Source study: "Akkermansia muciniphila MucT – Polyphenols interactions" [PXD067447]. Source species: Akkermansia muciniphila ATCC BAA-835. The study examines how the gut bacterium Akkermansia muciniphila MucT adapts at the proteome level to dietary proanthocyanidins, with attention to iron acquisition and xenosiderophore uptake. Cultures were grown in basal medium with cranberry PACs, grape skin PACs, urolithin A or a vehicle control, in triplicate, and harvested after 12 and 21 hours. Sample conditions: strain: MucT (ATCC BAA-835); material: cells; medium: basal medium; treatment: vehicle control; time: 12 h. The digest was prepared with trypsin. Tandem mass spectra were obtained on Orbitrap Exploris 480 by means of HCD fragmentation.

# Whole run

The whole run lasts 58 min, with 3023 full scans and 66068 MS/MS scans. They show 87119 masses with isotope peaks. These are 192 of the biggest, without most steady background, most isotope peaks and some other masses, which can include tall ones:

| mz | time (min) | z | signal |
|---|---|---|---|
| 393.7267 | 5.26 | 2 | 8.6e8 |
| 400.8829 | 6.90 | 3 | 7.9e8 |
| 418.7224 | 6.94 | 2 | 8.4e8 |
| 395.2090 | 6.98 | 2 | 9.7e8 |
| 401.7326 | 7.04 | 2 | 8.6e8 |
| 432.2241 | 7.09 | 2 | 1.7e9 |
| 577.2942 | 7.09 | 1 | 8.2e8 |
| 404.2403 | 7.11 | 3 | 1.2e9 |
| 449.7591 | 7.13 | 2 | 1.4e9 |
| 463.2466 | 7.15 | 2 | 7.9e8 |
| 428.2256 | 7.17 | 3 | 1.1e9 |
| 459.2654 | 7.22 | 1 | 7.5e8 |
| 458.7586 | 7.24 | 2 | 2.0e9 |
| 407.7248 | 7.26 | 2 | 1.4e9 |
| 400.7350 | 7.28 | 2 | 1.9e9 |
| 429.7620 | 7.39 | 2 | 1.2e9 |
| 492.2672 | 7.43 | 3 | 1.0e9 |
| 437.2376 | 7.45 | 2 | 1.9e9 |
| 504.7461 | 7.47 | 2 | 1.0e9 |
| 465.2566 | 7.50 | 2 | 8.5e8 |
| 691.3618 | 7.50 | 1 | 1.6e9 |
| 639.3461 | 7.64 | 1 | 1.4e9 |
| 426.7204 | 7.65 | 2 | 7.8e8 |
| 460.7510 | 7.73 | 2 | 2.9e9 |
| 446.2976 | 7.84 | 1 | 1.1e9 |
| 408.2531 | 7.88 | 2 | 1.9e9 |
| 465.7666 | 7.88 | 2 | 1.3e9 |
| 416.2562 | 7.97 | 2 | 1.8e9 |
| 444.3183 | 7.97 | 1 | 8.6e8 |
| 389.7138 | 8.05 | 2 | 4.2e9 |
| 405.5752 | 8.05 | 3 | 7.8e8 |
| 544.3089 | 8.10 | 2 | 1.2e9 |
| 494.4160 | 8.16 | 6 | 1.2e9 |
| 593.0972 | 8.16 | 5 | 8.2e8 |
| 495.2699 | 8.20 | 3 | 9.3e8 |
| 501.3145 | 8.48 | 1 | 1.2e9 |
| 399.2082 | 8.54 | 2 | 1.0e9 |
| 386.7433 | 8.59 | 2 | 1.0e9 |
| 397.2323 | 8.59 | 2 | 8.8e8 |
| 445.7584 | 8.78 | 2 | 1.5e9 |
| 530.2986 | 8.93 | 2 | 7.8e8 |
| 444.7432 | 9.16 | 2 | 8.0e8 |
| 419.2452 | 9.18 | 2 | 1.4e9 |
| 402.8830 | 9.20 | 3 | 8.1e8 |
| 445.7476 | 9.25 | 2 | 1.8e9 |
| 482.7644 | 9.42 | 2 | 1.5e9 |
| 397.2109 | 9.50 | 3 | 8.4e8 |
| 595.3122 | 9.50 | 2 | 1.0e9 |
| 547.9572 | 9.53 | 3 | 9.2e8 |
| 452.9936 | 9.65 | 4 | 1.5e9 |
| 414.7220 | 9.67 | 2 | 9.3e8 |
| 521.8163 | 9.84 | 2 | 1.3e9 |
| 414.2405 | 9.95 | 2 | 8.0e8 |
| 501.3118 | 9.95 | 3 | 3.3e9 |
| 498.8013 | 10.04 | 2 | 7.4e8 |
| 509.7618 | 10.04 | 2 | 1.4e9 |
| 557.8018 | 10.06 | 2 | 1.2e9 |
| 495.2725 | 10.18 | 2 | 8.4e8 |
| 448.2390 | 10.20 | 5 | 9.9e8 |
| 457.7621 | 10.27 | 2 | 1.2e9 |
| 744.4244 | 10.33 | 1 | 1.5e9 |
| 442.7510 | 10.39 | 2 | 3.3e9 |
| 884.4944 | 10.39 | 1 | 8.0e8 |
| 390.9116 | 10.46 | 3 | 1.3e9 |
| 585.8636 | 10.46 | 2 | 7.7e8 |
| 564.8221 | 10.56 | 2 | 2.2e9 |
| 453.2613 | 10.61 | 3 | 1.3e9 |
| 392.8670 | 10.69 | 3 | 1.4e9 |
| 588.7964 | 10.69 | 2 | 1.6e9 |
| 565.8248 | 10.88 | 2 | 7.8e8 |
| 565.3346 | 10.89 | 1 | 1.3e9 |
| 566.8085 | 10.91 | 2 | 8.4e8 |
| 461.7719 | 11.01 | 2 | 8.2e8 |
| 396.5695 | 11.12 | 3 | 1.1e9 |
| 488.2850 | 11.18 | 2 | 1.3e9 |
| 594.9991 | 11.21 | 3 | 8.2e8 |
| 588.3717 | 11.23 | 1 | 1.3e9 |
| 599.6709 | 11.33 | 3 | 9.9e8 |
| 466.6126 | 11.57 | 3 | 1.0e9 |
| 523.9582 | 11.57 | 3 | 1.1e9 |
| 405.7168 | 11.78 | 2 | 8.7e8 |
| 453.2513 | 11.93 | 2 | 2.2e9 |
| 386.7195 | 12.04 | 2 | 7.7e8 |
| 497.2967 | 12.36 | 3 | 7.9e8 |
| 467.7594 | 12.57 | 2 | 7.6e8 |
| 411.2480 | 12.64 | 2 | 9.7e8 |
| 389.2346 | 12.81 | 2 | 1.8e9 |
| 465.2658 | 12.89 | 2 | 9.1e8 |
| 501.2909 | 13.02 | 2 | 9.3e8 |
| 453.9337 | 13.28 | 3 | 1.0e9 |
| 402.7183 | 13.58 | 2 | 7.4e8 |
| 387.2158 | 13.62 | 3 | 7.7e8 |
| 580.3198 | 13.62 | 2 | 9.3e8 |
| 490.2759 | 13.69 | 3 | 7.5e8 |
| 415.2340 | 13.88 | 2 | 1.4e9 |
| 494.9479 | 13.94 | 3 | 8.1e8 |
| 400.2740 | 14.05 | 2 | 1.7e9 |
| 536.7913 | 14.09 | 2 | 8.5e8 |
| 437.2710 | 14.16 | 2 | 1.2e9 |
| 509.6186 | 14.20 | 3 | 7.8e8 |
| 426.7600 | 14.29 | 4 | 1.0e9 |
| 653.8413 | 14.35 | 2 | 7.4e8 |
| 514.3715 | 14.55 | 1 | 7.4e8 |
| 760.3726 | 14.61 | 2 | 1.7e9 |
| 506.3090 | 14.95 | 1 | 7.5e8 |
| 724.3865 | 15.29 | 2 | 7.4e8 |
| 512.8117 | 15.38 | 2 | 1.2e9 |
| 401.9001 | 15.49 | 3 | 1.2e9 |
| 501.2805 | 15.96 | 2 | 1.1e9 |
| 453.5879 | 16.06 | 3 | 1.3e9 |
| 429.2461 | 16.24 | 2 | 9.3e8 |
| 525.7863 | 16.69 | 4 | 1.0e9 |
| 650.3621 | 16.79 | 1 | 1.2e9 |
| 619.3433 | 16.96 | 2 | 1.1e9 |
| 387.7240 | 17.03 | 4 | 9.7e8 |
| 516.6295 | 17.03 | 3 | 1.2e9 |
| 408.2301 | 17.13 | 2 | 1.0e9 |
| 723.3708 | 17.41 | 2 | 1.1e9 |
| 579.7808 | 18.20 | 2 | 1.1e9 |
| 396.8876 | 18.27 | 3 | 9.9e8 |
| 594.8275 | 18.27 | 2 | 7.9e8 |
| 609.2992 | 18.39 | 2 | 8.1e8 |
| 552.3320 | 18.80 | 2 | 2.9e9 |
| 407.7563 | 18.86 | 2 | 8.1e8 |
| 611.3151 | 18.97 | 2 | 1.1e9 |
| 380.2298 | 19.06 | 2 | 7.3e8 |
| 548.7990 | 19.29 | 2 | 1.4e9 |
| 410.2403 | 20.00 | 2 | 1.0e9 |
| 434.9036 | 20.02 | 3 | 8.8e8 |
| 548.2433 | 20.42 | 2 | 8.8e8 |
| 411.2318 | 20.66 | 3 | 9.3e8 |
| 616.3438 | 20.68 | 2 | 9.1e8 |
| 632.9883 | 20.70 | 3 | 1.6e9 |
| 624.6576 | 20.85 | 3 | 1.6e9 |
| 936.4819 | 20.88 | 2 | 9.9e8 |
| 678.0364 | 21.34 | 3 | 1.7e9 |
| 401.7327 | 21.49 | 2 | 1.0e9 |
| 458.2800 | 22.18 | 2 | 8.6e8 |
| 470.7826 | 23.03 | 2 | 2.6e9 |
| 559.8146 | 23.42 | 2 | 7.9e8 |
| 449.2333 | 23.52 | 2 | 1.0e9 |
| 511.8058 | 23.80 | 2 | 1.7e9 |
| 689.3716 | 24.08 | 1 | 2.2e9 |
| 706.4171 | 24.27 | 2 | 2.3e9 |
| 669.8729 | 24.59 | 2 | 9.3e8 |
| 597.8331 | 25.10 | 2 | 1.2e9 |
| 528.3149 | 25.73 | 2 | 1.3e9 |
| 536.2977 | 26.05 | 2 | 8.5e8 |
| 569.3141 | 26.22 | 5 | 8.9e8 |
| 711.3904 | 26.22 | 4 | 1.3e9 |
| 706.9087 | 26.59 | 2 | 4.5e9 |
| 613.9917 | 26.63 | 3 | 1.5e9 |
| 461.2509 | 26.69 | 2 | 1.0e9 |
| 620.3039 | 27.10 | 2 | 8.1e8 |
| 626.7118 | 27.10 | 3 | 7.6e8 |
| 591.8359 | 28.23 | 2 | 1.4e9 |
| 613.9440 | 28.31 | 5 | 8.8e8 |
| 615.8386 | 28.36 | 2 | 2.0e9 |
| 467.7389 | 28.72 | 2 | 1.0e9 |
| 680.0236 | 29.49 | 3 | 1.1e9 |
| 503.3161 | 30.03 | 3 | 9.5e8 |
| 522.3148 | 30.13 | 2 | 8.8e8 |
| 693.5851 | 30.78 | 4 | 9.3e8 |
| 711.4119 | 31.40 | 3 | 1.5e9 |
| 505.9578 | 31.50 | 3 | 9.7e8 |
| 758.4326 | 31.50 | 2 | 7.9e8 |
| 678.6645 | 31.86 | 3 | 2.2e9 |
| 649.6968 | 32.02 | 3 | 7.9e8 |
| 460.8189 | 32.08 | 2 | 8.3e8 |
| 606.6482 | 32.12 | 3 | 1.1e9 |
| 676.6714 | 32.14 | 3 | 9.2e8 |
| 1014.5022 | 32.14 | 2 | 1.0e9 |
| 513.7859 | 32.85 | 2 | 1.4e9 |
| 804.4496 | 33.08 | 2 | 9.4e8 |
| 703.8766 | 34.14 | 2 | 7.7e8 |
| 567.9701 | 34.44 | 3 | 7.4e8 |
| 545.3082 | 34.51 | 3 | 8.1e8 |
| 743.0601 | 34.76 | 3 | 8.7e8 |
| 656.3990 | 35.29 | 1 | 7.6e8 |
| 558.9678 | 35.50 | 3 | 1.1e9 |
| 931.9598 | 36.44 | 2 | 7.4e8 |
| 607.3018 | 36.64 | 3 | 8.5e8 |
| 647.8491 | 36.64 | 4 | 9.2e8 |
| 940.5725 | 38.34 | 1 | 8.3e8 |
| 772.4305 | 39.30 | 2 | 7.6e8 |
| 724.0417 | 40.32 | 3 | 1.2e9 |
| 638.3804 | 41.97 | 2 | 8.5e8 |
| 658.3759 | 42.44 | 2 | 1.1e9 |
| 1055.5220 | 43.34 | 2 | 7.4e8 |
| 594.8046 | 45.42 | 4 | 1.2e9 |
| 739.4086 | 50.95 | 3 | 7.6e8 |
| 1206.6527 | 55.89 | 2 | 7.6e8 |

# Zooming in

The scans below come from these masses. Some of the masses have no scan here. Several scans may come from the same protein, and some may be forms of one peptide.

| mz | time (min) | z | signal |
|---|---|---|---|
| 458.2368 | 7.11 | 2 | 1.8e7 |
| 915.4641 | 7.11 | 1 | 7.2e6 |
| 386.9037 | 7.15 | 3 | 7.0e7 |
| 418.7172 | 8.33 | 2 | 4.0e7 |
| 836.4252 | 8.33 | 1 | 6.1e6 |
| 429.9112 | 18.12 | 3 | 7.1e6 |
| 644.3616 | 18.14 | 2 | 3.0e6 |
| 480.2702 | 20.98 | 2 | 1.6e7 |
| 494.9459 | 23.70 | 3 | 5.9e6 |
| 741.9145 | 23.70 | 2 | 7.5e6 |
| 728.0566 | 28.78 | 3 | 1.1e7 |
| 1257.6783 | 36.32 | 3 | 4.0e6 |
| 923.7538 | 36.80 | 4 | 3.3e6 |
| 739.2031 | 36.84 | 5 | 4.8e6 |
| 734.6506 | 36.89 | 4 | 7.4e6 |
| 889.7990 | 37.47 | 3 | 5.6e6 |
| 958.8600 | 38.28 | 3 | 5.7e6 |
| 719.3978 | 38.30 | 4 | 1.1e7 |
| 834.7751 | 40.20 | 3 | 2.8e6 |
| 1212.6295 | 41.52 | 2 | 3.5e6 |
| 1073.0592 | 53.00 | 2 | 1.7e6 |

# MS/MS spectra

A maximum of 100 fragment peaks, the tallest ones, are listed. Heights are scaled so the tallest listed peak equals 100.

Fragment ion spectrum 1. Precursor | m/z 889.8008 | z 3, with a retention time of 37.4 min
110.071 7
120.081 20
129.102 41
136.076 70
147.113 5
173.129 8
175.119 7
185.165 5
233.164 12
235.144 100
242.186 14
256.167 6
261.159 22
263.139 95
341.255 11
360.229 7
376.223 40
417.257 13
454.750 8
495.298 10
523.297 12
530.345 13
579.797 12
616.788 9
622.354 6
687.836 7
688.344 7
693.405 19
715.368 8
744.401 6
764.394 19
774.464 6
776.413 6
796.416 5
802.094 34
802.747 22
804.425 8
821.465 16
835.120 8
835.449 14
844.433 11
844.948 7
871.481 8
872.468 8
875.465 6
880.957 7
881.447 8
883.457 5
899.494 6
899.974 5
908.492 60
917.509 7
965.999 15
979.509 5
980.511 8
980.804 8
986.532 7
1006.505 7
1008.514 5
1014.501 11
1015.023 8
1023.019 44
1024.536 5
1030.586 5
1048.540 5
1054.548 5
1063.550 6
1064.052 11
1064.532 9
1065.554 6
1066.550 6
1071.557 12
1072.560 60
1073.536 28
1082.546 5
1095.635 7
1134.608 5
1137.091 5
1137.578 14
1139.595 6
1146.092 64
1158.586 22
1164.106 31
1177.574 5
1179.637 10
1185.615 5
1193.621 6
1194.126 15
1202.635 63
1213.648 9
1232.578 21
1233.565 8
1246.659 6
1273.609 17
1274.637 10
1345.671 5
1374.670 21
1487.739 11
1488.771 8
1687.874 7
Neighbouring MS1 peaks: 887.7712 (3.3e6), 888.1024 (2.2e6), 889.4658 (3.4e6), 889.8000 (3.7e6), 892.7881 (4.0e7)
Rank 1: YVLFVNDKSLLTDSYSQYLRNK via the M+1 peak
Posterior probability: 0.99
From: GTPase Der (der, B2UMV5)
Annotated peaks:
m/z 120.08: imm(F)
m/z 129.10: y(1)-H2O
m/z 136.08: imm(Y)
m/z 147.11: y(1)
m/z 235.14: a(2)
m/z 261.16: y(2)
m/z 263.14: b(2)
m/z 360.23: internal VLF
m/z 376.22: b(3)
m/z 417.26: y(3)
m/z 454.75: y(7)++
m/z 495.30: a(4)
m/z 523.30: b(4)
m/z 530.35: y(4)
m/z 579.80: y(9)++
m/z 622.35: b(5)
m/z 687.84: y(11)++
m/z 693.41: y(5)
m/z 764.39: y(19)+++
m/z 802.09: y(20)+++
m/z 804.43: y(6)-NH3
m/z 821.47: y(6)
m/z 844.43: y(14)++
m/z 883.46: precursor-H2O+++
m/z 899.49: y(15)-H2O++
m/z 899.97: y(15)-NH3++
m/z 908.49: y(7)
m/z 966.00: y(16)++
m/z 979.51: b(8)
m/z 980.51: b(8) isotope
m/z 1014.50: y(17)-NH3++
m/z 1023.02: y(17)++
m/z 1048.54: b(9)-H2O
m/z 1054.55: y(8)-NH3
m/z 1063.55: y(18)-H2O++
m/z 1064.05: y(18)-NH3++
m/z 1066.55: b(9)
m/z 1071.56: y(8)
m/z 1072.56: y(18)++
m/z 1137.09: y(19)-H2O++
m/z 1137.58: y(19)-NH3++
m/z 1146.09: y(19)++
m/z 1158.59: y(9)
m/z 1179.64: b(10)
m/z 1193.62: y(20)-H2O++
m/z 1194.13: y(20)-NH3++
m/z 1202.64: y(20)++
m/z 1273.61: y(10)
m/z 1374.67: y(11)
m/z 1487.74: y(12)
m/z 1687.87: y(14)

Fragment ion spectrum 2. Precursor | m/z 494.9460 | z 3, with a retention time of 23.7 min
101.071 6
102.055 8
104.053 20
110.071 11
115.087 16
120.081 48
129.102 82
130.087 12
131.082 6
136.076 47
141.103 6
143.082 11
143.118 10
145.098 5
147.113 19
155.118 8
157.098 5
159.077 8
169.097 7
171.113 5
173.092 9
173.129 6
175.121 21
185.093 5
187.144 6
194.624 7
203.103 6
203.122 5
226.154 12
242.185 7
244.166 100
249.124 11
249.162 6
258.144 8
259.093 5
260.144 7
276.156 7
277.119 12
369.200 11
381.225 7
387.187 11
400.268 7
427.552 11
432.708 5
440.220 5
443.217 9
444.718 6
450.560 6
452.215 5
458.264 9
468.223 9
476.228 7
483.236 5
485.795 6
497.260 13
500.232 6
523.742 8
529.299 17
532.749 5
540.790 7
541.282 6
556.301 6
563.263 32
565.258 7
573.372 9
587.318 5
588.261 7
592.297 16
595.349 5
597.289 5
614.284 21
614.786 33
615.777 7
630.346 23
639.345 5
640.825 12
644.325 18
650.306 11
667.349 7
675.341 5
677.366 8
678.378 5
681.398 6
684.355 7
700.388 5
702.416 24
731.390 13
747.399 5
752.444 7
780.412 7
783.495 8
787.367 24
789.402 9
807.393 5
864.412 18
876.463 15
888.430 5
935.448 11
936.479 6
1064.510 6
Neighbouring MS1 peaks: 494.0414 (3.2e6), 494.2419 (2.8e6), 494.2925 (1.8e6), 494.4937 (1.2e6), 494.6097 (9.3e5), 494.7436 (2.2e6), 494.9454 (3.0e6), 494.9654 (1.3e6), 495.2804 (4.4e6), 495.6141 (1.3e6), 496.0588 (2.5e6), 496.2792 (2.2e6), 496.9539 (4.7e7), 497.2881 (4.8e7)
Rank 1: LKIYYATTAVDPK
Posterior probability: 0.99
From: GTPase Der (der, B2UMV5)
Annotated peaks:
m/z 129.10: y(1)-H2O
m/z 130.09: y(1)-NH3
m/z 136.08: imm(Y)
m/z 147.11: y(1)
m/z 226.15: y(2)-H2O
m/z 242.19: b(2)
m/z 244.17: y(2)
m/z 387.19: internal TAVD
m/z 440.22: internal IYY
m/z 458.26: y(4)
m/z 529.30: y(5)
m/z 630.35: y(6)
m/z 681.40: b(5)
m/z 731.39: y(7)
Apparently also in the isolation window: AAFEEAGYFQGHR, charge 3, m/z 494.90; its peaks: b(2) 143.08, y(3) 369.20, y(4) 497.26, y(5) 644.33, y(6) 807.39, y(7) 864.41, y(8) 935.45

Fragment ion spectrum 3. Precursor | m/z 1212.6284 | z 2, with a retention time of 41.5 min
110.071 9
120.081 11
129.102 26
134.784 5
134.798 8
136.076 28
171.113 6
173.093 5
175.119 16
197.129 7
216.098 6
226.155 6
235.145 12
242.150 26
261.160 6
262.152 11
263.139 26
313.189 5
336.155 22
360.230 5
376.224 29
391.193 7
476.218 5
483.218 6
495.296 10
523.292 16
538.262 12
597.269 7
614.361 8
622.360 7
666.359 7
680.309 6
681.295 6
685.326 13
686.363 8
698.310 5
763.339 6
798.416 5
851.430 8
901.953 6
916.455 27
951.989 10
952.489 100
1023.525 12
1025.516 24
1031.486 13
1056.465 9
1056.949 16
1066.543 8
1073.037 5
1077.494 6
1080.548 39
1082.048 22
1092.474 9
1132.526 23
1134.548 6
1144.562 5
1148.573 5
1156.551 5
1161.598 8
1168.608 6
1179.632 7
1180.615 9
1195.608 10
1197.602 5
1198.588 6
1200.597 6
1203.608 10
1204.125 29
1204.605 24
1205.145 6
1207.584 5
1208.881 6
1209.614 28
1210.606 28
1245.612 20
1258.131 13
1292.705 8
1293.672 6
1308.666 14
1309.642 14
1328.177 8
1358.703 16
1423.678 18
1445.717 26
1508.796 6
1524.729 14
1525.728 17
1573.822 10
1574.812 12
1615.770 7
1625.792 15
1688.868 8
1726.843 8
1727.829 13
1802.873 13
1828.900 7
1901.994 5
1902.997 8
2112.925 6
Rank 1: YVLFVNDKSLLTDSYSQYLR
Posterior probability: 0.99
From: GTPase Der (der, B2UMV5)
Annotated peaks:
m/z 120.08: imm(F)
m/z 136.08: imm(Y)
m/z 175.12: y(1)
m/z 235.15: a(2)
m/z 263.14: b(2)
m/z 360.23: internal VLF
m/z 376.22: b(3)
m/z 495.30: a(4)
m/z 523.29: b(4)
m/z 622.36: b(5)
m/z 666.36: y(5)
m/z 798.42: b(14)++
m/z 851.43: b(7)
m/z 901.95: y(15)++
m/z 916.46: y(7)
m/z 1031.49: y(8)
m/z 1066.54: b(9)
m/z 1073.04: y(18)-NH3++
m/z 1132.53: y(9)
m/z 1179.63: b(10)
m/z 1203.61: precursor-H2O++
m/z 1204.13: precursor-NH3++
m/z 1245.61: y(10)
m/z 1292.71: b(11)
m/z 1358.70: y(11)
m/z 1445.72: y(12)
m/z 1508.80: b(13)
m/z 1573.82: y(13)
m/z 1688.87: y(14)
m/z 1802.87: y(15)
m/z 1828.90: b(16)-NH3
Apparently also in the isolation window: TAYFNTTTTDVEGAPGLFFESR, charge 2, m/z 1212.58; its peaks: b(2) 173.09, y(2) 262.15, b(3) 336.16, y(3) 391.19, y(4) 538.26, b(5) 597.27, y(5) 685.33, b(6) 698.31, y(8) 952.49, y(9) 1023.53, y(10) 1080.55, y(12) 1308.67, y(13) 1423.68, y(14) 1524.73

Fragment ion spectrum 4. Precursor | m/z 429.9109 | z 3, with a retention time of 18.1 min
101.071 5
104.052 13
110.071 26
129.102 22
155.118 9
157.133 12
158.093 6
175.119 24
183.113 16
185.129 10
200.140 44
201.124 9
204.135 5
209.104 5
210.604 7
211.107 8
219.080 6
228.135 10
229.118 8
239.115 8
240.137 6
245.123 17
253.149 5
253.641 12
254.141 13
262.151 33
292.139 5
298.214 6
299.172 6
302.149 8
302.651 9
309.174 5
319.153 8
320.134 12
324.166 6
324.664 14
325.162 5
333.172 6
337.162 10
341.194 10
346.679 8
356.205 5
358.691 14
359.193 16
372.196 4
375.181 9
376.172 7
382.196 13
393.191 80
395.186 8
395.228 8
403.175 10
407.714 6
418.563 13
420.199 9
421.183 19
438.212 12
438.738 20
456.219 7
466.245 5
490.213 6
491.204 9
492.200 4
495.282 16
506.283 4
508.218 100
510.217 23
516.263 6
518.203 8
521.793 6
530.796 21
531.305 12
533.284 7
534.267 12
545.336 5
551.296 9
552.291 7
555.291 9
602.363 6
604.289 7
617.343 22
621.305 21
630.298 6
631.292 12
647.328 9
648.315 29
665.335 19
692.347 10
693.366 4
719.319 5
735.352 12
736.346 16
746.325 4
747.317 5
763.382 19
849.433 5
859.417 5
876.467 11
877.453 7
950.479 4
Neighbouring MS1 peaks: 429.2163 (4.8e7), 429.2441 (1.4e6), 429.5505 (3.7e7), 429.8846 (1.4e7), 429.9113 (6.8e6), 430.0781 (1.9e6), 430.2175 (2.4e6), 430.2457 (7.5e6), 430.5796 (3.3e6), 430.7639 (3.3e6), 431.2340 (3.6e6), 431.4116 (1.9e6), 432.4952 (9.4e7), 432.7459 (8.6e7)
Rank 1: NLAIIAHVDHGK
Posterior probability: 0.99
From: Large ribosomal subunit assembly factor BipA (bipA, B2UQ24)
Annotated peaks:
m/z 110.07: imm(H)
m/z 129.10: y(1)-H2O
m/z 200.14: a(2)
m/z 204.14: y(2)
m/z 211.11: b(2)-NH3
m/z 228.14: b(2)
m/z 298.21: internal LAI
m/z 299.17: b(3)
m/z 324.17: y(3)-NH3
m/z 341.19: y(3)
m/z 346.68: y(6)++
m/z 382.20: y(7)++
m/z 395.23: b(4)-NH3
m/z 438.21: y(4)-H2O
m/z 438.74: y(8)++
m/z 456.22: y(4)
m/z 495.28: y(9)++
m/z 521.79: y(10)-H2O++
m/z 530.80: y(10)++
m/z 555.29: y(5)
m/z 692.35: y(6)
m/z 763.38: y(7)
m/z 876.47: y(8)
Apparently also in the isolation window: QAHTLNIDMSR, charge 3, m/z 429.22; its peaks: y(1) 175.12, y(2) 262.15, b(3) 337.16, y(3) 393.19, y(4) 508.22, b(5) 551.30, y(5) 621.31, b(6) 665.34

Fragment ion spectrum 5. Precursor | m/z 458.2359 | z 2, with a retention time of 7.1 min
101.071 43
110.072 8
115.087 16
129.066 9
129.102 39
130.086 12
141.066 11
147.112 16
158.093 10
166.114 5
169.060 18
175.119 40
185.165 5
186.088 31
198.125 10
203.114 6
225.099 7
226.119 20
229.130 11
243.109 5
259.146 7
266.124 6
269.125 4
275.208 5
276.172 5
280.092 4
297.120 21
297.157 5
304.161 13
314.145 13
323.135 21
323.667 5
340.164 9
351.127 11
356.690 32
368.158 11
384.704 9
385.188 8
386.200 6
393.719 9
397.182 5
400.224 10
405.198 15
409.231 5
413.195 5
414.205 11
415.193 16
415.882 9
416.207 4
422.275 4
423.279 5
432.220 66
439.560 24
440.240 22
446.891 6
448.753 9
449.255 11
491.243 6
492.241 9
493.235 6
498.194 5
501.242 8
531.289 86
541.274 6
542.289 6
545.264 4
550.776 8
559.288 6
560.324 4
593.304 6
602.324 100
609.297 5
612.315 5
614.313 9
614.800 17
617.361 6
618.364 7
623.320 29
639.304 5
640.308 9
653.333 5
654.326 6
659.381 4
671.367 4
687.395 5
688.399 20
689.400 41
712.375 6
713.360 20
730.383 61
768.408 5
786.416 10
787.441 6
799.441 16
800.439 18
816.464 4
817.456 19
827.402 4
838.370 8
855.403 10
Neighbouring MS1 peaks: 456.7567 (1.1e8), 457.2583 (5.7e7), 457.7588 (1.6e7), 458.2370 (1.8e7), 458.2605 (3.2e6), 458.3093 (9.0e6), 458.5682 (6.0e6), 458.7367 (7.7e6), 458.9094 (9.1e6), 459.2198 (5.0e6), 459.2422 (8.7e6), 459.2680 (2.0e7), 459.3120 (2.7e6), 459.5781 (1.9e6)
Rank 1: ANQAVQER
Posterior probability: 0.99
From: Large ribosomal subunit assembly factor BipA (bipA, B2UQ24)
Annotated peaks:
m/z 101.07: imm(Q)
m/z 158.09: a(2)
m/z 169.06: b(2)-NH3
m/z 175.12: y(1)
m/z 186.09: b(2)
m/z 243.11: internal NQ
m/z 297.12: b(3)-NH3
m/z 304.16: y(2)
m/z 314.15: b(3)
m/z 356.69: y(6)-H2O++
m/z 368.16: b(4)-NH3
m/z 414.21: y(3)-H2O
m/z 415.19: y(3)-NH3
m/z 432.22: y(3)
m/z 531.29: y(4)
m/z 602.32: y(5)
m/z 612.32: b(6)
m/z 712.38: y(6)-H2O
m/z 713.36: y(6)-NH3
m/z 730.38: y(6)
m/z 827.40: y(7)-NH3

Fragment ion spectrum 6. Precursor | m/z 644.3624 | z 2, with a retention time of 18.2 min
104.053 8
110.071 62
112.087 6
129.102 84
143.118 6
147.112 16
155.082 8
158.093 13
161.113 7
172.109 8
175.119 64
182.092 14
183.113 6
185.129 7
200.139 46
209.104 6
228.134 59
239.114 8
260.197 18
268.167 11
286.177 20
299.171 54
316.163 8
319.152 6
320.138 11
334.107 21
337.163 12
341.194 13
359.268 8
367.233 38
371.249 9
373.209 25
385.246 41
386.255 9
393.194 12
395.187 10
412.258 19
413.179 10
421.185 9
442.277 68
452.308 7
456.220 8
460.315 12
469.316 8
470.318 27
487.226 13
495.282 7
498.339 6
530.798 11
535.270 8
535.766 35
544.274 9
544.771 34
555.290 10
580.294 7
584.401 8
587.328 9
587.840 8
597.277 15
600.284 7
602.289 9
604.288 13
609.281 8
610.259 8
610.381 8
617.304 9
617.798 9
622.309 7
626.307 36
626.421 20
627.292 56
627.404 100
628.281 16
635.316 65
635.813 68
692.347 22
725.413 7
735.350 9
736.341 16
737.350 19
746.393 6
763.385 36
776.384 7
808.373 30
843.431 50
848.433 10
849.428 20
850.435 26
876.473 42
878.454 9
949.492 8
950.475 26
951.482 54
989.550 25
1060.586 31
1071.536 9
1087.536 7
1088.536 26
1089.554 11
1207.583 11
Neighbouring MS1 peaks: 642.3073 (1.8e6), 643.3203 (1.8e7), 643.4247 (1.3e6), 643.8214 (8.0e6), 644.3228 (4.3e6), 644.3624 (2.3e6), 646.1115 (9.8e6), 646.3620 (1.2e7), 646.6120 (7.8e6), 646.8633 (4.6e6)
Same neutral mass as scan 4, at another charge and at about the same time. Shared peaks include that scan's y(3), y(4), y(5), y(6), y(7), y(8), y(9)++ and y(10)++.
Rank 1: NLAIIAHVDHGK
Posterior probability: 0.99
From: Large ribosomal subunit assembly factor BipA (bipA, B2UQ24)
Annotated peaks:
m/z 110.07: imm(H)
m/z 129.10: y(1)-H2O
m/z 147.11: y(1)
m/z 200.14: a(2)
m/z 228.13: b(2)
m/z 299.17: b(3)
m/z 341.19: y(3)
m/z 412.26: b(4)
m/z 456.22: y(4)
m/z 495.28: y(9)++
m/z 530.80: y(10)++
m/z 555.29: y(5)
m/z 692.35: y(6)
m/z 763.39: y(7)
m/z 876.47: y(8)
m/z 989.55: y(9)
m/z 1060.59: y(10)
Apparently also in the isolation window: QAHTLNIDMSR, charge 2, m/z 643.32; its peaks: y(1) 175.12, b(3) 337.16, y(3) 393.19, y(6) 735.35, y(7) 848.43

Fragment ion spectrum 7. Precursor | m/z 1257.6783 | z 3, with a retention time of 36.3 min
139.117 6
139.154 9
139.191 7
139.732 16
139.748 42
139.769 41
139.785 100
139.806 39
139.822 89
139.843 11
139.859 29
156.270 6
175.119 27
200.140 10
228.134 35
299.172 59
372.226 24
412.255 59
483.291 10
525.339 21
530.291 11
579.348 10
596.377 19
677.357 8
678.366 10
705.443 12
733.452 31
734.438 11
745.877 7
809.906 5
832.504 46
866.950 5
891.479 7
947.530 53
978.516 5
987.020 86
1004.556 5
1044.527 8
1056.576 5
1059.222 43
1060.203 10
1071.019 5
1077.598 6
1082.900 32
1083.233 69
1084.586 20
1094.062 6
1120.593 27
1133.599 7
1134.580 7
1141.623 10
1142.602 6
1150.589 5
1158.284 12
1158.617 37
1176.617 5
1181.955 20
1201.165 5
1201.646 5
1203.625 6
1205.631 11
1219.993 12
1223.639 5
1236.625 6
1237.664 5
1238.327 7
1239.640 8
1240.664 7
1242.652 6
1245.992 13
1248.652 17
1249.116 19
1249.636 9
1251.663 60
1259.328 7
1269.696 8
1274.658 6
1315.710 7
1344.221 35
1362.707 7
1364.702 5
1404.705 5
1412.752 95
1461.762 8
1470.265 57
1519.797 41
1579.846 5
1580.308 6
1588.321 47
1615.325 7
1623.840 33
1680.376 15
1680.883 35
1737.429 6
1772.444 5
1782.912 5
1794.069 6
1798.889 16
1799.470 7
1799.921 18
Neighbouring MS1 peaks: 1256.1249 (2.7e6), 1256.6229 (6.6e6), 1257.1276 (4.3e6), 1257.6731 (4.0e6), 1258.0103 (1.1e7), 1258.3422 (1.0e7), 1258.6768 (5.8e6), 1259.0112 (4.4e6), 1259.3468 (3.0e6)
Against scan 4, this peptide measures about 2483.30 Da heavier. Shared peaks include scan 4's b(2) and b(3). Moved by the same mass, divided by the ion's charge: that scan's y(6)++ to 1588.32 (y(29)++ here), y(7)++ to 1623.84 (y(30)++ here), y(8)++ to 1680.38 (y(31)++ here), y(10)++ to 1772.44 (y(33)++ here).
Rank 1: NLAIIAHVDHGKTTLVDQLLQAGGAYRANQAVQER
Posterior probability: 0.99
From: Large ribosomal subunit assembly factor BipA (bipA, B2UQ24)
Annotated peaks:
m/z 175.12: y(1)
m/z 200.14: a(2)
m/z 228.13: b(2)
m/z 299.17: b(3)
m/z 412.26: b(4)
m/z 483.29: internal QLLQ
m/z 525.34: b(5)
m/z 579.35: b(6)-NH3
m/z 596.38: b(6)
m/z 677.36: b(13)-NH3++
m/z 745.88: y(14)++
m/z 809.91: y(15)++
m/z 832.50: b(8)
m/z 891.48: b(17)-NH3++
m/z 947.53: b(9)
m/z 978.52: y(18)-NH3++
m/z 987.02: y(18)++
m/z 1044.53: y(19)++
m/z 1084.59: b(10)
m/z 1094.06: y(20)++
m/z 1141.62: b(11)
m/z 1158.28: y(32)+++
m/z 1158.62: y(32)+++ isotope
m/z 1242.65: y(23)-H2O++
m/z 1251.66: y(23)++
m/z 1269.70: b(12)
m/z 1315.71: y(24)++
m/z 1344.22: y(25)++
m/z 1362.71: y(12)
m/z 1412.75: y(26)++
m/z 1461.76: y(27)-NH3++
m/z 1470.27: y(27)++
m/z 1519.80: y(28)++
m/z 1588.32: y(29)++
m/z 1615.33: y(30)-NH3++
m/z 1623.84: y(30)++
m/z 1680.38: y(31)++
m/z 1680.88: y(31)++ isotope
m/z 1772.44: y(33)++

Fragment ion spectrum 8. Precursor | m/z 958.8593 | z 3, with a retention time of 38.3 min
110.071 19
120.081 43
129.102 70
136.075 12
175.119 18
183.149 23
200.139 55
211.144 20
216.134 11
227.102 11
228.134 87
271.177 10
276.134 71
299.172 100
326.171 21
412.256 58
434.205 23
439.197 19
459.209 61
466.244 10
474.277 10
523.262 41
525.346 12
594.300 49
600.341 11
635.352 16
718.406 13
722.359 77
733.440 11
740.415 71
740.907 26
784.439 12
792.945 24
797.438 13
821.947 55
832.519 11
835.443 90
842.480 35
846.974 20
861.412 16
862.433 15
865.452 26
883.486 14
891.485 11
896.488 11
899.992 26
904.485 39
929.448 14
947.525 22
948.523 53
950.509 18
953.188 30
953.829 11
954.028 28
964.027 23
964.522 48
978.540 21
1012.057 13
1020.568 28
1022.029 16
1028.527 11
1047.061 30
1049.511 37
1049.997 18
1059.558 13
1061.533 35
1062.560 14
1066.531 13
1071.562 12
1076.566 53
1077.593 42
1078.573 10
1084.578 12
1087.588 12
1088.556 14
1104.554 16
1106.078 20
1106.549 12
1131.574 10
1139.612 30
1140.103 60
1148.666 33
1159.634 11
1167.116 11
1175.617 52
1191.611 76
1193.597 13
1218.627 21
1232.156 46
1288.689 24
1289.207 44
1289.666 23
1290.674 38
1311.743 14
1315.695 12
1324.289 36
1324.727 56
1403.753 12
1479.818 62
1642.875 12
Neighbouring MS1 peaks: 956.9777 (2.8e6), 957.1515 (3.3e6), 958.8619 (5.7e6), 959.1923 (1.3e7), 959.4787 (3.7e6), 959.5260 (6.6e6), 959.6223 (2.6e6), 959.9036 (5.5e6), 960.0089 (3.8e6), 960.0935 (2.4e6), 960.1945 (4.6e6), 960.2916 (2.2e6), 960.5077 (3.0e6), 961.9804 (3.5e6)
Compared with scan 7, the neutral mass is about 896.46 Da lighter. Shared peaks include scan 7's b(2), b(3), b(4), b(5), b(8), b(9), b(10) and y(1). Moved by the same mass, divided by the ion's charge: that scan's y(12) to 466.24 (y(4) here), y(26)++ to 964.52 (y(18)++ here), y(27)++ to 1022.03 (y(19)++ here), y(28)++ to 1071.56 (y(20)++ here), y(29)++ to 1140.10 (y(21)++ here).
Rank 1: NLAIIAHVDHGKTTLVDQLLQAGGAYR
Posterior probability: 0.99
From: Large ribosomal subunit assembly factor BipA (bipA, B2UQ24)
Annotated peaks:
m/z 110.07: imm(H)
m/z 136.08: imm(Y)
m/z 175.12: y(1)
m/z 200.14: a(2)
m/z 228.13: b(2)
m/z 271.18: a(3)
m/z 299.17: b(3)
m/z 412.26: b(4)
m/z 466.24: y(4)
m/z 474.28: b(9)++
m/z 523.26: y(5)
m/z 525.35: b(5)
m/z 594.30: y(6)
m/z 635.35: b(12)++
m/z 722.36: y(7)
m/z 733.44: b(7)
m/z 784.44: b(15)-NH3++
m/z 792.95: b(15)++
m/z 832.52: b(8)
m/z 835.44: y(8)
m/z 842.48: b(16)++
m/z 891.49: b(17)-NH3++
m/z 899.99: b(17)++
m/z 947.53: b(9)
m/z 948.52: y(9)
m/z 953.19: precursor-NH3+++
m/z 964.03: b(18)++
m/z 964.52: y(18)++
m/z 1012.06: b(19)-NH3++
m/z 1020.57: b(19)++
m/z 1022.03: y(19)++
m/z 1059.56: y(10)-NH3
m/z 1062.56: y(20)-H2O++
m/z 1071.56: y(20)++
m/z 1076.57: y(10)
m/z 1084.58: b(10)
m/z 1131.57: y(21)-NH3++
m/z 1140.10: y(21)++
m/z 1167.12: y(22)-NH3++
m/z 1175.62: y(22)++
m/z 1191.61: y(11)
m/z 1232.16: y(23)++
m/z 1288.69: y(24)++
m/z 1290.67: y(12)
m/z 1315.70: y(25)-NH3++
m/z 1403.75: y(13)
Apparently also in the isolation window: FQYPAYGLLFADKASVK, charge 2, m/z 959.51; its peaks: b(2) 276.13, b(3) 439.20, y(7) 718.41, y(11) 1148.67, y(14) 1479.82, y(15) 1642.88

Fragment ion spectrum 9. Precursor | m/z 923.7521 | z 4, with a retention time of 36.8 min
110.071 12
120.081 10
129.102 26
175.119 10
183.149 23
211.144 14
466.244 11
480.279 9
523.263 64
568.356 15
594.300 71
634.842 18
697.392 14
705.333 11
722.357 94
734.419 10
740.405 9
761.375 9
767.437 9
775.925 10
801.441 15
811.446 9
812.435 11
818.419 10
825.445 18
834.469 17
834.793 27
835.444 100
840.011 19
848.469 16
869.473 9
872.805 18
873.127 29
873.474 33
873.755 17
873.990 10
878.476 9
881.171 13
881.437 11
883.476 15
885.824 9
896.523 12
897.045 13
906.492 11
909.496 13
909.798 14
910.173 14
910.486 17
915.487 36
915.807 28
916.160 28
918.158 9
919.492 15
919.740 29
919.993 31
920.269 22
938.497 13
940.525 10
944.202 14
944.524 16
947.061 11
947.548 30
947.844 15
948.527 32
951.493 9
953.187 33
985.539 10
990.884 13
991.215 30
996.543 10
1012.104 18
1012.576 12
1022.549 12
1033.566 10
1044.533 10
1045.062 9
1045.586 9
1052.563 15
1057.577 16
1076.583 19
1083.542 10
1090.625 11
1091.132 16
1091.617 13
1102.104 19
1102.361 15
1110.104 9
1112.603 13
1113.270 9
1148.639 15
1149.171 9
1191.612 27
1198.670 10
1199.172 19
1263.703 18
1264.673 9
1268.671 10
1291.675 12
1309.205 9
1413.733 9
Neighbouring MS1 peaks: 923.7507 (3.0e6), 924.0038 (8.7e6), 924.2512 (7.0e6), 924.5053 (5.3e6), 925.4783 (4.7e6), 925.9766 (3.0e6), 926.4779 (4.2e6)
Compared with scan 8, this peptide measures about 817.42 Da heavier. The peaks in common include scan 8's y(4), y(5), y(6), y(7), y(8), y(9), y(10) and y(11).
Rank 1: SDPSKFRNLAIIAHVDHGKTTLVDQLLQAGGAYR
Posterior probability: 0.90
From: Large ribosomal subunit assembly factor BipA (bipA, B2UQ24)
Annotated peaks:
m/z 110.07: imm(H)
m/z 120.08: imm(F)
m/z 175.12: y(1)
m/z 466.24: y(4)
m/z 523.26: y(5)
m/z 594.30: y(6)
m/z 705.33: y(7)-NH3
m/z 722.36: y(7)
m/z 775.93: b(14)++
m/z 801.44: b(22)+++
m/z 818.42: b(7)
m/z 834.47: b(23)+++
m/z 835.44: y(8)
m/z 872.81: b(24)+++
m/z 915.49: b(25)+++
m/z 919.49: precursor-NH3++++
m/z 919.74: precursor-NH3++++ isotope
m/z 919.99: precursor-NH3++++ 2nd isotope
m/z 948.53: y(9)
m/z 951.49: b(17)++
m/z 953.19: b(26)+++
m/z 990.88: b(27)+++
m/z 991.22: b(27)+++ isotope
m/z 1033.57: b(28)+++
m/z 1076.58: y(10)
m/z 1191.61: y(11)

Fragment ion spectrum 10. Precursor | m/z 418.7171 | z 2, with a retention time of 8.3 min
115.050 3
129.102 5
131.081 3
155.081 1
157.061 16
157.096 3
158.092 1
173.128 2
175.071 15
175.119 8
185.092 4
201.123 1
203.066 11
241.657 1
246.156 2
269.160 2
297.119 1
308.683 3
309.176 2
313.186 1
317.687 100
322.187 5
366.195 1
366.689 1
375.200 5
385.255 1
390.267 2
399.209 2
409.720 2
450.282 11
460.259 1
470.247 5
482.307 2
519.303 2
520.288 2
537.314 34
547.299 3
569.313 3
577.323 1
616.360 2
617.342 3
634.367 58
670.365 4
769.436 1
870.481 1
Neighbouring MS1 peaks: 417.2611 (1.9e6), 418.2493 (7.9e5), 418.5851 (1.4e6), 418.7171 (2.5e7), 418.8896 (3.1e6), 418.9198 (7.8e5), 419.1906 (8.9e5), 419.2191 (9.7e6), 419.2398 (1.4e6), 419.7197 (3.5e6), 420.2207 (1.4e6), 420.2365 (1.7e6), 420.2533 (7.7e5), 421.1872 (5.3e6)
Rank 1: SDPSKFR
Posterior probability: 0.99
From: Large ribosomal subunit assembly factor BipA (bipA, B2UQ24)
Annotated peaks:
m/z 157.10: internal PS-CO
m/z 158.09: y(1)-NH3
m/z 175.07: a(2)
m/z 175.12: y(1)
m/z 185.09: internal PS
m/z 203.07: b(2)
m/z 269.16: y(4)++
m/z 308.68: y(5)-H2O++
m/z 309.18: y(5)-NH3++
m/z 313.19: internal PSK
m/z 317.69: y(5)++
m/z 322.19: y(2)
m/z 366.20: y(6)-H2O++
m/z 366.69: y(6)-NH3++
m/z 375.20: y(6)++
m/z 450.28: y(3)
m/z 460.26: internal PSKF
m/z 519.30: y(4)-H2O
m/z 520.29: y(4)-NH3
m/z 537.31: y(4)
m/z 616.36: y(5)-H2O
m/z 617.34: y(5)-NH3
m/z 634.37: y(5)
Apparently also in the isolation window: QANATVTVAHSR, charge 3, m/z 418.89; its peaks: y(3) 399.21, y(4) 470.25, y(5) 569.31, y(6) 670.37, y(7) 769.44, y(8) 870.48

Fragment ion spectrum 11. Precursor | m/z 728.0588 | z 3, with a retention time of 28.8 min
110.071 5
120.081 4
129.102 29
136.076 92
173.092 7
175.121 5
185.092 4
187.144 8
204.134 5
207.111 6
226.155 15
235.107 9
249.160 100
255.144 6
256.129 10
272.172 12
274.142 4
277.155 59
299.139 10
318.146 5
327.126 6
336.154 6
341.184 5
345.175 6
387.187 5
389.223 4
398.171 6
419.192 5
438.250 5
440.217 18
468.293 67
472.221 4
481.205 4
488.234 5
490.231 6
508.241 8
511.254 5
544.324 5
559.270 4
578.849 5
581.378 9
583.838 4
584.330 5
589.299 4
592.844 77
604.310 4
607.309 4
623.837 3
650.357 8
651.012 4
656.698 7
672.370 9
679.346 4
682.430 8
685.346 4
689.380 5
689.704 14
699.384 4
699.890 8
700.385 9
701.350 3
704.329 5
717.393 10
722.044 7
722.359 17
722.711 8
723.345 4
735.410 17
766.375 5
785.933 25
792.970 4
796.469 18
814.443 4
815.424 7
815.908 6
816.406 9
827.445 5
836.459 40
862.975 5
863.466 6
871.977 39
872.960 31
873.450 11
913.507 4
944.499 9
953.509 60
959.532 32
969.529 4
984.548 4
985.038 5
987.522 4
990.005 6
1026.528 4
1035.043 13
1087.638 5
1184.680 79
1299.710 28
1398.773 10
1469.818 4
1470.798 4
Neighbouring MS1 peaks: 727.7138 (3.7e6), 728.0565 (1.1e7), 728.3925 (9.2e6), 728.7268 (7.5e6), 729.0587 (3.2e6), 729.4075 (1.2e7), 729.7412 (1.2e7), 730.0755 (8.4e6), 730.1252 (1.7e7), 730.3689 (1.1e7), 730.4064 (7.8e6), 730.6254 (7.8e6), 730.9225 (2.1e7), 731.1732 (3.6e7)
Rank 1: IYYATTAVDPKYNTIPVPR
Posterior probability: 0.99
From: GTPase Der (der, B2UMV5)
Annotated peaks:
m/z 136.08: imm(Y)
m/z 173.09: internal AT
m/z 175.12: y(1)
m/z 226.16: internal PK
m/z 235.11: internal YA
m/z 249.16: a(2)
m/z 255.14: y(2)-NH3
m/z 256.13: internal ATT-H2O
m/z 272.17: y(2)
m/z 274.14: internal ATT
m/z 277.16: b(2)
m/z 318.15: internal YAT-H2O
m/z 336.15: internal YAT
m/z 341.18: internal DPK
m/z 345.18: internal ATTA
m/z 387.19: internal TAVD
m/z 398.17: internal YYA
m/z 440.22: b(3)
m/z 468.29: y(4)
m/z 511.25: b(4)
m/z 544.32: y(9)++
m/z 581.38: y(5)
m/z 583.84: y(10)-H2O++
m/z 584.33: y(10)-NH3++
m/z 592.84: y(10)++
m/z 604.31: internal PKYNT
m/z 650.36: y(11)++
m/z 682.43: y(6)
m/z 685.35: b(12)-NH3++
m/z 699.89: y(12)++
m/z 700.39: y(12)++ isotope
m/z 717.39: internal PKYNTI
m/z 735.41: y(13)++
m/z 766.38: b(7)-H2O
m/z 785.93: y(14)++
m/z 796.47: y(7)
m/z 827.45: y(15)-H2O++
m/z 836.46: y(15)++
m/z 862.98: y(16)-H2O++
m/z 863.47: y(16)-NH3++
m/z 871.98: y(16)++
m/z 944.50: y(17)-H2O++
m/z 953.51: y(17)++
m/z 959.53: y(8)
m/z 1026.53: y(18)-NH3++
m/z 1035.04: y(18)++
m/z 1087.64: y(9)
m/z 1184.68: y(10)
m/z 1299.71: y(11)
m/z 1398.77: y(12)
m/z 1469.82: y(13)

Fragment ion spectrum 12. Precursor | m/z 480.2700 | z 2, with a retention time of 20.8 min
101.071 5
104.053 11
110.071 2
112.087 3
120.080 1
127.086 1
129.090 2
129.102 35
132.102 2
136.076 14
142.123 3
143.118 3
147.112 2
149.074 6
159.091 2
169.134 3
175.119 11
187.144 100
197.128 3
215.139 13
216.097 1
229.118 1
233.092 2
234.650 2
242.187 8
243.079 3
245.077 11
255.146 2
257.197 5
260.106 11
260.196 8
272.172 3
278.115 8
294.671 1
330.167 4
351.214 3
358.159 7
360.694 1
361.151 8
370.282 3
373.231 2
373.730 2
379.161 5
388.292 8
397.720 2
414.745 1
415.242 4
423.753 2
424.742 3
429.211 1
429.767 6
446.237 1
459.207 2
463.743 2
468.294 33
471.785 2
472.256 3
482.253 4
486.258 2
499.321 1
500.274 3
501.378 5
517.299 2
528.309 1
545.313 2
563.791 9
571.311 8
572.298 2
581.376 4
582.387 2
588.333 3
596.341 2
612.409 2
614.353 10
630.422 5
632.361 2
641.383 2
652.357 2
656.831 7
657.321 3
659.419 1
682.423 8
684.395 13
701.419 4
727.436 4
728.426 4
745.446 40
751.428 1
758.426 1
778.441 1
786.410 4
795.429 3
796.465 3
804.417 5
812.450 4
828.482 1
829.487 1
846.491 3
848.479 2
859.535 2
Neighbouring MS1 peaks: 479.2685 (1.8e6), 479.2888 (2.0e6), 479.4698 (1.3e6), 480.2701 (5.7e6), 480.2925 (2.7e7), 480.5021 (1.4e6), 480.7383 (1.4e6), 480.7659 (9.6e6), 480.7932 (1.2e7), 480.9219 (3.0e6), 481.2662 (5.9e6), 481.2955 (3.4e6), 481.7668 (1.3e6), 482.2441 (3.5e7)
Relative to scan 11, this peptide measures about 1222.63 Da lighter. Recurring here: scan 11's y(1), y(2), y(4), y(5), y(6) and y(7).
Rank 1: YNTIPVPR
Posterior probability: 0.99
From: GTPase Der (der, B2UMV5)
Annotated peaks:
m/z 112.09: imm(R-NH3)
m/z 136.08: imm(Y)
m/z 175.12: y(1)
m/z 234.65: y(4)++
m/z 255.15: y(2)-NH3
m/z 260.11: b(2)-H2O
m/z 272.17: y(2)
m/z 278.12: b(2)
m/z 361.15: b(3)-H2O
m/z 379.16: b(3)
m/z 468.29: y(4)
m/z 581.38: y(5)
m/z 682.42: y(6)
m/z 796.47: y(7)

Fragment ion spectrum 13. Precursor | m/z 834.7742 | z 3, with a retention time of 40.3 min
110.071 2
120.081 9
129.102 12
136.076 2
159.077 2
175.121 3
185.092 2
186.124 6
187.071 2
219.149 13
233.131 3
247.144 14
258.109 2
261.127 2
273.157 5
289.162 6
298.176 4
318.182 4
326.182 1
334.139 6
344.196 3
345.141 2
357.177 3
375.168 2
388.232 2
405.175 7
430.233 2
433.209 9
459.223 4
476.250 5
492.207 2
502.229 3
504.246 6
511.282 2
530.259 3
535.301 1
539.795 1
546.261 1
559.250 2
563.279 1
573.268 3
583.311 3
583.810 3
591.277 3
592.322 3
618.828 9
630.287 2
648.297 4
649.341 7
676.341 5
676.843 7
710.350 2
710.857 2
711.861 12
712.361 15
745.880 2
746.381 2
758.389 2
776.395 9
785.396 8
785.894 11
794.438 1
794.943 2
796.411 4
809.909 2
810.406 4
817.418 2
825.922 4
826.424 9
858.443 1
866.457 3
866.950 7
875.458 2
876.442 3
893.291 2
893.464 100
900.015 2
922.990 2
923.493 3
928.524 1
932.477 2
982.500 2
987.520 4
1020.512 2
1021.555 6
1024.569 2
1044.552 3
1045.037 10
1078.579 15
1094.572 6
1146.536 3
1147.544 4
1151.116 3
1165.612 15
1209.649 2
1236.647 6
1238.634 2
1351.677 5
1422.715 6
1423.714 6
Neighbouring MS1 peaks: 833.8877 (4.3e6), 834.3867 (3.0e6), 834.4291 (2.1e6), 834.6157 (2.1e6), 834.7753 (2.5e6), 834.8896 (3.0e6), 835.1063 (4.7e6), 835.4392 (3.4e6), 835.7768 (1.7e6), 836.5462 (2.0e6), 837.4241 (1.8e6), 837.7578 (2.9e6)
Compared with scan 7, this peptide measures about 1268.71 Da lighter. Shared peaks include scan 7's y(1), y(14)++ and y(15)++.
Rank 1: TTLVDQLLQAGGAYRANQAVQER
Posterior probability: 0.90
From: Large ribosomal subunit assembly factor BipA (bipA, B2UQ24)
Annotated peaks:
m/z 136.08: imm(Y)
m/z 175.12: y(1)
m/z 185.09: b(2)-H2O
m/z 298.18: b(3)-H2O
m/z 357.18: y(6)-NH3++
m/z 710.35: y(13)++
m/z 710.86: y(13)++ isotope
m/z 712.36: y(6)-H2O
m/z 745.88: y(14)++
m/z 746.38: y(14)++ isotope
m/z 794.44: b(15)++
m/z 794.94: b(15)++ isotope
m/z 809.91: y(15)++
m/z 826.42: y(7)-H2O
m/z 866.46: y(16)++
m/z 922.99: y(17)++
m/z 923.49: y(17)++ isotope
m/z 1044.55: y(19)++

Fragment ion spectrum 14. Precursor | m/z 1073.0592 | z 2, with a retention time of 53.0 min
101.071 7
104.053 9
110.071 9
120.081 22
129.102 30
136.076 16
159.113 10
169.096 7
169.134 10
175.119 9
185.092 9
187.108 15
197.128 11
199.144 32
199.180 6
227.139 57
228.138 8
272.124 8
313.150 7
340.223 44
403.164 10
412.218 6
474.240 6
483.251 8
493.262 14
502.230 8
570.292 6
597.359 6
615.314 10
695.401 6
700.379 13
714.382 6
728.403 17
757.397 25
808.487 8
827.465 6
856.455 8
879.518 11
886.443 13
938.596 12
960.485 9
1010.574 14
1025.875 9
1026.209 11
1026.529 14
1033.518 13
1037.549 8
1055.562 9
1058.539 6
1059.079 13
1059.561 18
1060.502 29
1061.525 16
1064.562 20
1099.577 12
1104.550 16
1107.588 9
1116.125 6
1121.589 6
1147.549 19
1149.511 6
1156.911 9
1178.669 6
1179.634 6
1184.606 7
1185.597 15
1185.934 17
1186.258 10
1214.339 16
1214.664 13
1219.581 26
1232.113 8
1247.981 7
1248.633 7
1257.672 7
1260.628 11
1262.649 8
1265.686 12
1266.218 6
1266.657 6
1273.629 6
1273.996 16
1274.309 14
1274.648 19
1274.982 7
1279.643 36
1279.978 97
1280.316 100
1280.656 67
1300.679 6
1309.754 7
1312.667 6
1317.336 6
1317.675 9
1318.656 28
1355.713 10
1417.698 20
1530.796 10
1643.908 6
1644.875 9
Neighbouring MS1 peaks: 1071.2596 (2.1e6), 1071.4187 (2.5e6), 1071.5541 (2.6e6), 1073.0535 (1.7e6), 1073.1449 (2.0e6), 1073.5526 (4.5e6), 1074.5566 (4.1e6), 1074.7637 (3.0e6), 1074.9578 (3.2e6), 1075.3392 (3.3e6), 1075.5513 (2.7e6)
Rank 1: MVDGVLLVVDAFEGPQAQTR
Posterior probability: 0.99
From: Large ribosomal subunit assembly factor BipA (bipA, B2UQ24)
Annotated peaks:
m/z 101.07: imm(Q)
m/z 104.05: imm(M)
m/z 120.08: imm(F)
m/z 175.12: y(1)
m/z 403.16: b(4)
m/z 474.24: a(5)
m/z 502.23: b(5)
m/z 615.31: b(6)
m/z 700.38: y(6)
m/z 728.40: b(7)
m/z 757.40: y(7)
m/z 827.47: b(8)
m/z 886.44: y(8)
m/z 1033.52: y(9)
m/z 1104.55: y(10)
m/z 1219.58: y(11)
m/z 1318.66: y(12)
m/z 1417.70: y(13)
m/z 1530.80: y(14)

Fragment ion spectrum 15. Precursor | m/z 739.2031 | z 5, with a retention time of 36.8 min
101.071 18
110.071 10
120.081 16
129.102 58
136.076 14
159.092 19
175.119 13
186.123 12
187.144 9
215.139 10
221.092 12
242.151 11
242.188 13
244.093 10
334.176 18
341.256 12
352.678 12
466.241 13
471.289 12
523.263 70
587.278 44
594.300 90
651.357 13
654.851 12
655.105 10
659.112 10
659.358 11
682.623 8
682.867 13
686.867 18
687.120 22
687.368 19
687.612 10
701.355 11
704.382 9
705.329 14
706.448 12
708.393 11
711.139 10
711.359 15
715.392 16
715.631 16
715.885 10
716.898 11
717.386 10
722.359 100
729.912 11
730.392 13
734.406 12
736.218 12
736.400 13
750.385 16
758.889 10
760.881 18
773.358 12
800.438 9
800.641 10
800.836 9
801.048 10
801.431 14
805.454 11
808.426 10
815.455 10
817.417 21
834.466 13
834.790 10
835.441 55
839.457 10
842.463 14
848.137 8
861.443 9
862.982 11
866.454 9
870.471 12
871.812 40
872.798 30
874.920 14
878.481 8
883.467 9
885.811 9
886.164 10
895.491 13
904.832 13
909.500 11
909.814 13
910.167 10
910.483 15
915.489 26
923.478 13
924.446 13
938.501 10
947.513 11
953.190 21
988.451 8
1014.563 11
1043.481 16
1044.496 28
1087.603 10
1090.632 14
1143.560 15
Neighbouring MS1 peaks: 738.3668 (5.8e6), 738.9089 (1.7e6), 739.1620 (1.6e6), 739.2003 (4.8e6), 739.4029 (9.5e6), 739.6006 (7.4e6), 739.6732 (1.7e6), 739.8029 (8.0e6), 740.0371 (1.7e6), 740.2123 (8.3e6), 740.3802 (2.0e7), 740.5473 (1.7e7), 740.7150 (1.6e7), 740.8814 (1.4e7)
The same neutral mass as scan 9, at another charge and at about the same time. Recurring here: scan 9's b(25)+++, b(26)+++, y(1), y(4), y(5), y(6), y(7) and y(8).
Rank 1: SDPSKFRNLAIIAHVDHGKTTLVDQLLQAGGAYR
Posterior probability: 0.90
From: Large ribosomal subunit assembly factor BipA (bipA, B2UQ24)
Annotated peaks:
m/z 101.07: imm(Q)
m/z 110.07: imm(H)
m/z 120.08: imm(F)
m/z 136.08: imm(Y)
m/z 175.12: y(1)
m/z 466.24: y(4)
m/z 523.26: y(5)
m/z 594.30: y(6)
m/z 705.33: y(7)-NH3
m/z 722.36: y(7)
m/z 801.43: b(22)+++
m/z 834.47: b(23)+++
m/z 835.44: y(8)
m/z 872.80: b(24)+++
m/z 915.49: b(25)+++
m/z 953.19: b(26)+++
Apparently also in the isolation window: IGKPYIQVDPKKIVGVVETNWPDEAR, charge 4, m/z 738.66; its peaks: y(5) 587.28, y(6) 773.36, y(8) 988.45, b(9) 1014.56

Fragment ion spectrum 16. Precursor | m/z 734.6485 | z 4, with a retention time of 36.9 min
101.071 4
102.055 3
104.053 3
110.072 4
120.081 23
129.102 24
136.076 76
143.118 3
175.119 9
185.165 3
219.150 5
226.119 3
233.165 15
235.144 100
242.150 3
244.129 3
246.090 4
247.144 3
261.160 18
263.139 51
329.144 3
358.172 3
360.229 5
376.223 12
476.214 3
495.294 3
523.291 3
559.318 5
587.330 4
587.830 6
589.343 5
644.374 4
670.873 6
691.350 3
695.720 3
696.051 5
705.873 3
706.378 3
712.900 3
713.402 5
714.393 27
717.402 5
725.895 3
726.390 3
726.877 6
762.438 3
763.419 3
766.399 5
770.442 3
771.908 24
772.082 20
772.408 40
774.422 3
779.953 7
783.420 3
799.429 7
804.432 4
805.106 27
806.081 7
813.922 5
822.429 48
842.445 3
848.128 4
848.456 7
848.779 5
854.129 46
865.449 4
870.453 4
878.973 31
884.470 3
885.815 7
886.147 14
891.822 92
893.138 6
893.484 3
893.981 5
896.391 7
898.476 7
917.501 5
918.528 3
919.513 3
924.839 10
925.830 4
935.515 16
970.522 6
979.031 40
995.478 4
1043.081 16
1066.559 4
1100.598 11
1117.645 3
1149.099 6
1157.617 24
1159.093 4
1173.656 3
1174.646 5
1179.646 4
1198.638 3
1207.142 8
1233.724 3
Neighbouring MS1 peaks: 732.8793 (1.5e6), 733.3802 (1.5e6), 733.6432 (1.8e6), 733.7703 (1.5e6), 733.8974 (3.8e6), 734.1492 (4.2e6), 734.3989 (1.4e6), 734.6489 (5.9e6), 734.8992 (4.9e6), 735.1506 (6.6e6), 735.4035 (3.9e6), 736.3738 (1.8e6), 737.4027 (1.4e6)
Against scan 3, this peptide measures about 511.32 Da heavier. The peaks in common include scan 3's b(2), b(3), b(4), b(9), b(10) and y(1). Moved by the same mass, divided by the ion's charge: that scan's y(15)++ to 1157.62 (y(19)++ here).
Rank 1: YVLFVNDKSLLTDSYSQYLRNKIR
Posterior probability: 0.99
From: GTPase Der (der, B2UMV5)
Annotated peaks:
m/z 101.07: imm(Q)
m/z 120.08: imm(F)
m/z 136.08: imm(Y)
m/z 175.12: y(1)
m/z 219.15: internal FV-CO
m/z 233.17: internal LF-CO
m/z 235.14: a(2)
m/z 244.13: internal DK
m/z 247.14: internal FV
m/z 261.16: internal LF
m/z 263.14: b(2)
m/z 329.14: internal VND
m/z 358.17: internal NDK
m/z 360.23: internal VLF
m/z 376.22: b(3)
m/z 476.21: internal FVND
m/z 495.29: a(4)
m/z 523.29: b(4)
m/z 589.34: y(9)++
m/z 670.87: y(10)++
m/z 695.72: y(17)+++
m/z 696.05: y(17)+++ isotope
m/z 705.87: y(11)-NH3++
m/z 706.38: y(11)-NH3++ isotope
m/z 714.39: y(11)++
m/z 771.91: y(12)++
m/z 772.08: y(19)+++
m/z 772.41: y(12)++ isotope
m/z 805.11: y(20)+++
m/z 813.92: y(13)-NH3++
m/z 822.43: y(13)++
m/z 854.13: y(21)+++
m/z 870.45: y(14)-NH3++
m/z 878.97: y(14)++
m/z 891.82: y(22)+++
m/z 924.84: y(23)+++
m/z 935.52: y(15)++
m/z 970.52: y(16)-NH3++
m/z 979.03: y(16)++
m/z 1043.08: y(17)++
m/z 1066.56: b(9)
m/z 1100.60: y(18)++
m/z 1149.10: y(19)-NH3++
m/z 1157.62: y(19)++
m/z 1179.65: b(10)
m/z 1198.64: y(20)-NH3++
m/z 1207.14: y(20)++
Apparently also in the isolation window: AGLQDENRPIGSFLFLGPTGVGKTELSK, charge 4, m/z 733.65; its peaks: b(3) 242.15, y(7) 762.44, y(9) 918.53, y(12) 1173.66

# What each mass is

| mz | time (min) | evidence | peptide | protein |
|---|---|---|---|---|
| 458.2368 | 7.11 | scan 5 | ANQAVQER | bipA |
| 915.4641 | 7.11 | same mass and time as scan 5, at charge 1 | ANQAVQER | bipA |
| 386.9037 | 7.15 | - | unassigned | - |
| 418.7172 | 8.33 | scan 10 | SDPSKFR | bipA |
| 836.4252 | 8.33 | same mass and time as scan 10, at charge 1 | SDPSKFR | bipA |
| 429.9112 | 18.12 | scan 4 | NLAIIAHVDHGK | bipA |
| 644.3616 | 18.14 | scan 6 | NLAIIAHVDHGK | bipA |
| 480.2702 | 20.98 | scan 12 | YNTIPVPR | der |
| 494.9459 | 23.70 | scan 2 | LKIYYATTAVDPK | der |
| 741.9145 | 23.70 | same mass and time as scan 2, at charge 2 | LKIYYATTAVDPK | der |
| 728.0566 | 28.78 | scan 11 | IYYATTAVDPKYNTIPVPR | der |
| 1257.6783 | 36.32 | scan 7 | NLAIIAHVDHGKTTLVDQLLQAGGAYRANQAVQER | bipA |
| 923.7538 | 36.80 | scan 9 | SDPSKFRNLAIIAHVDHGKTTLVDQLLQAGGAYR | bipA |
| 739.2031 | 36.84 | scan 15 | SDPSKFRNLAIIAHVDHGKTTLVDQLLQAGGAYR | bipA |
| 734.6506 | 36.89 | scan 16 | YVLFVNDKSLLTDSYSQYLRNKIR | der |
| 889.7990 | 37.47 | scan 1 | YVLFVNDKSLLTDSYSQYLRNK via the M+1 peak | der |
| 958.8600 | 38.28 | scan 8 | NLAIIAHVDHGKTTLVDQLLQAGGAYR | bipA |
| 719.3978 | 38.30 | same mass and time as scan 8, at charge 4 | NLAIIAHVDHGKTTLVDQLLQAGGAYR | bipA |
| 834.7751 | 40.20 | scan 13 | TTLVDQLLQAGGAYRANQAVQER | bipA |
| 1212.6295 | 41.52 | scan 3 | YVLFVNDKSLLTDSYSQYLR | der |
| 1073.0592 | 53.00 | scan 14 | MVDGVLLVVDAFEGPQAQTR | bipA |

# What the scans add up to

- Scans 1, 2, 3, 11, 12 and 16: 6 peptides of GTPase Der (der, B2UMV5). These scans cover residues 399-443 of its 464 residues.
- Scans 4, 5, 6, 7, 8, 9, 10, 13, 14 and 15: 8 peptides of Large ribosomal subunit assembly factor BipA (bipA, B2UQ24). These scans cover residues 2-43 and 93-112 of its 611 residues.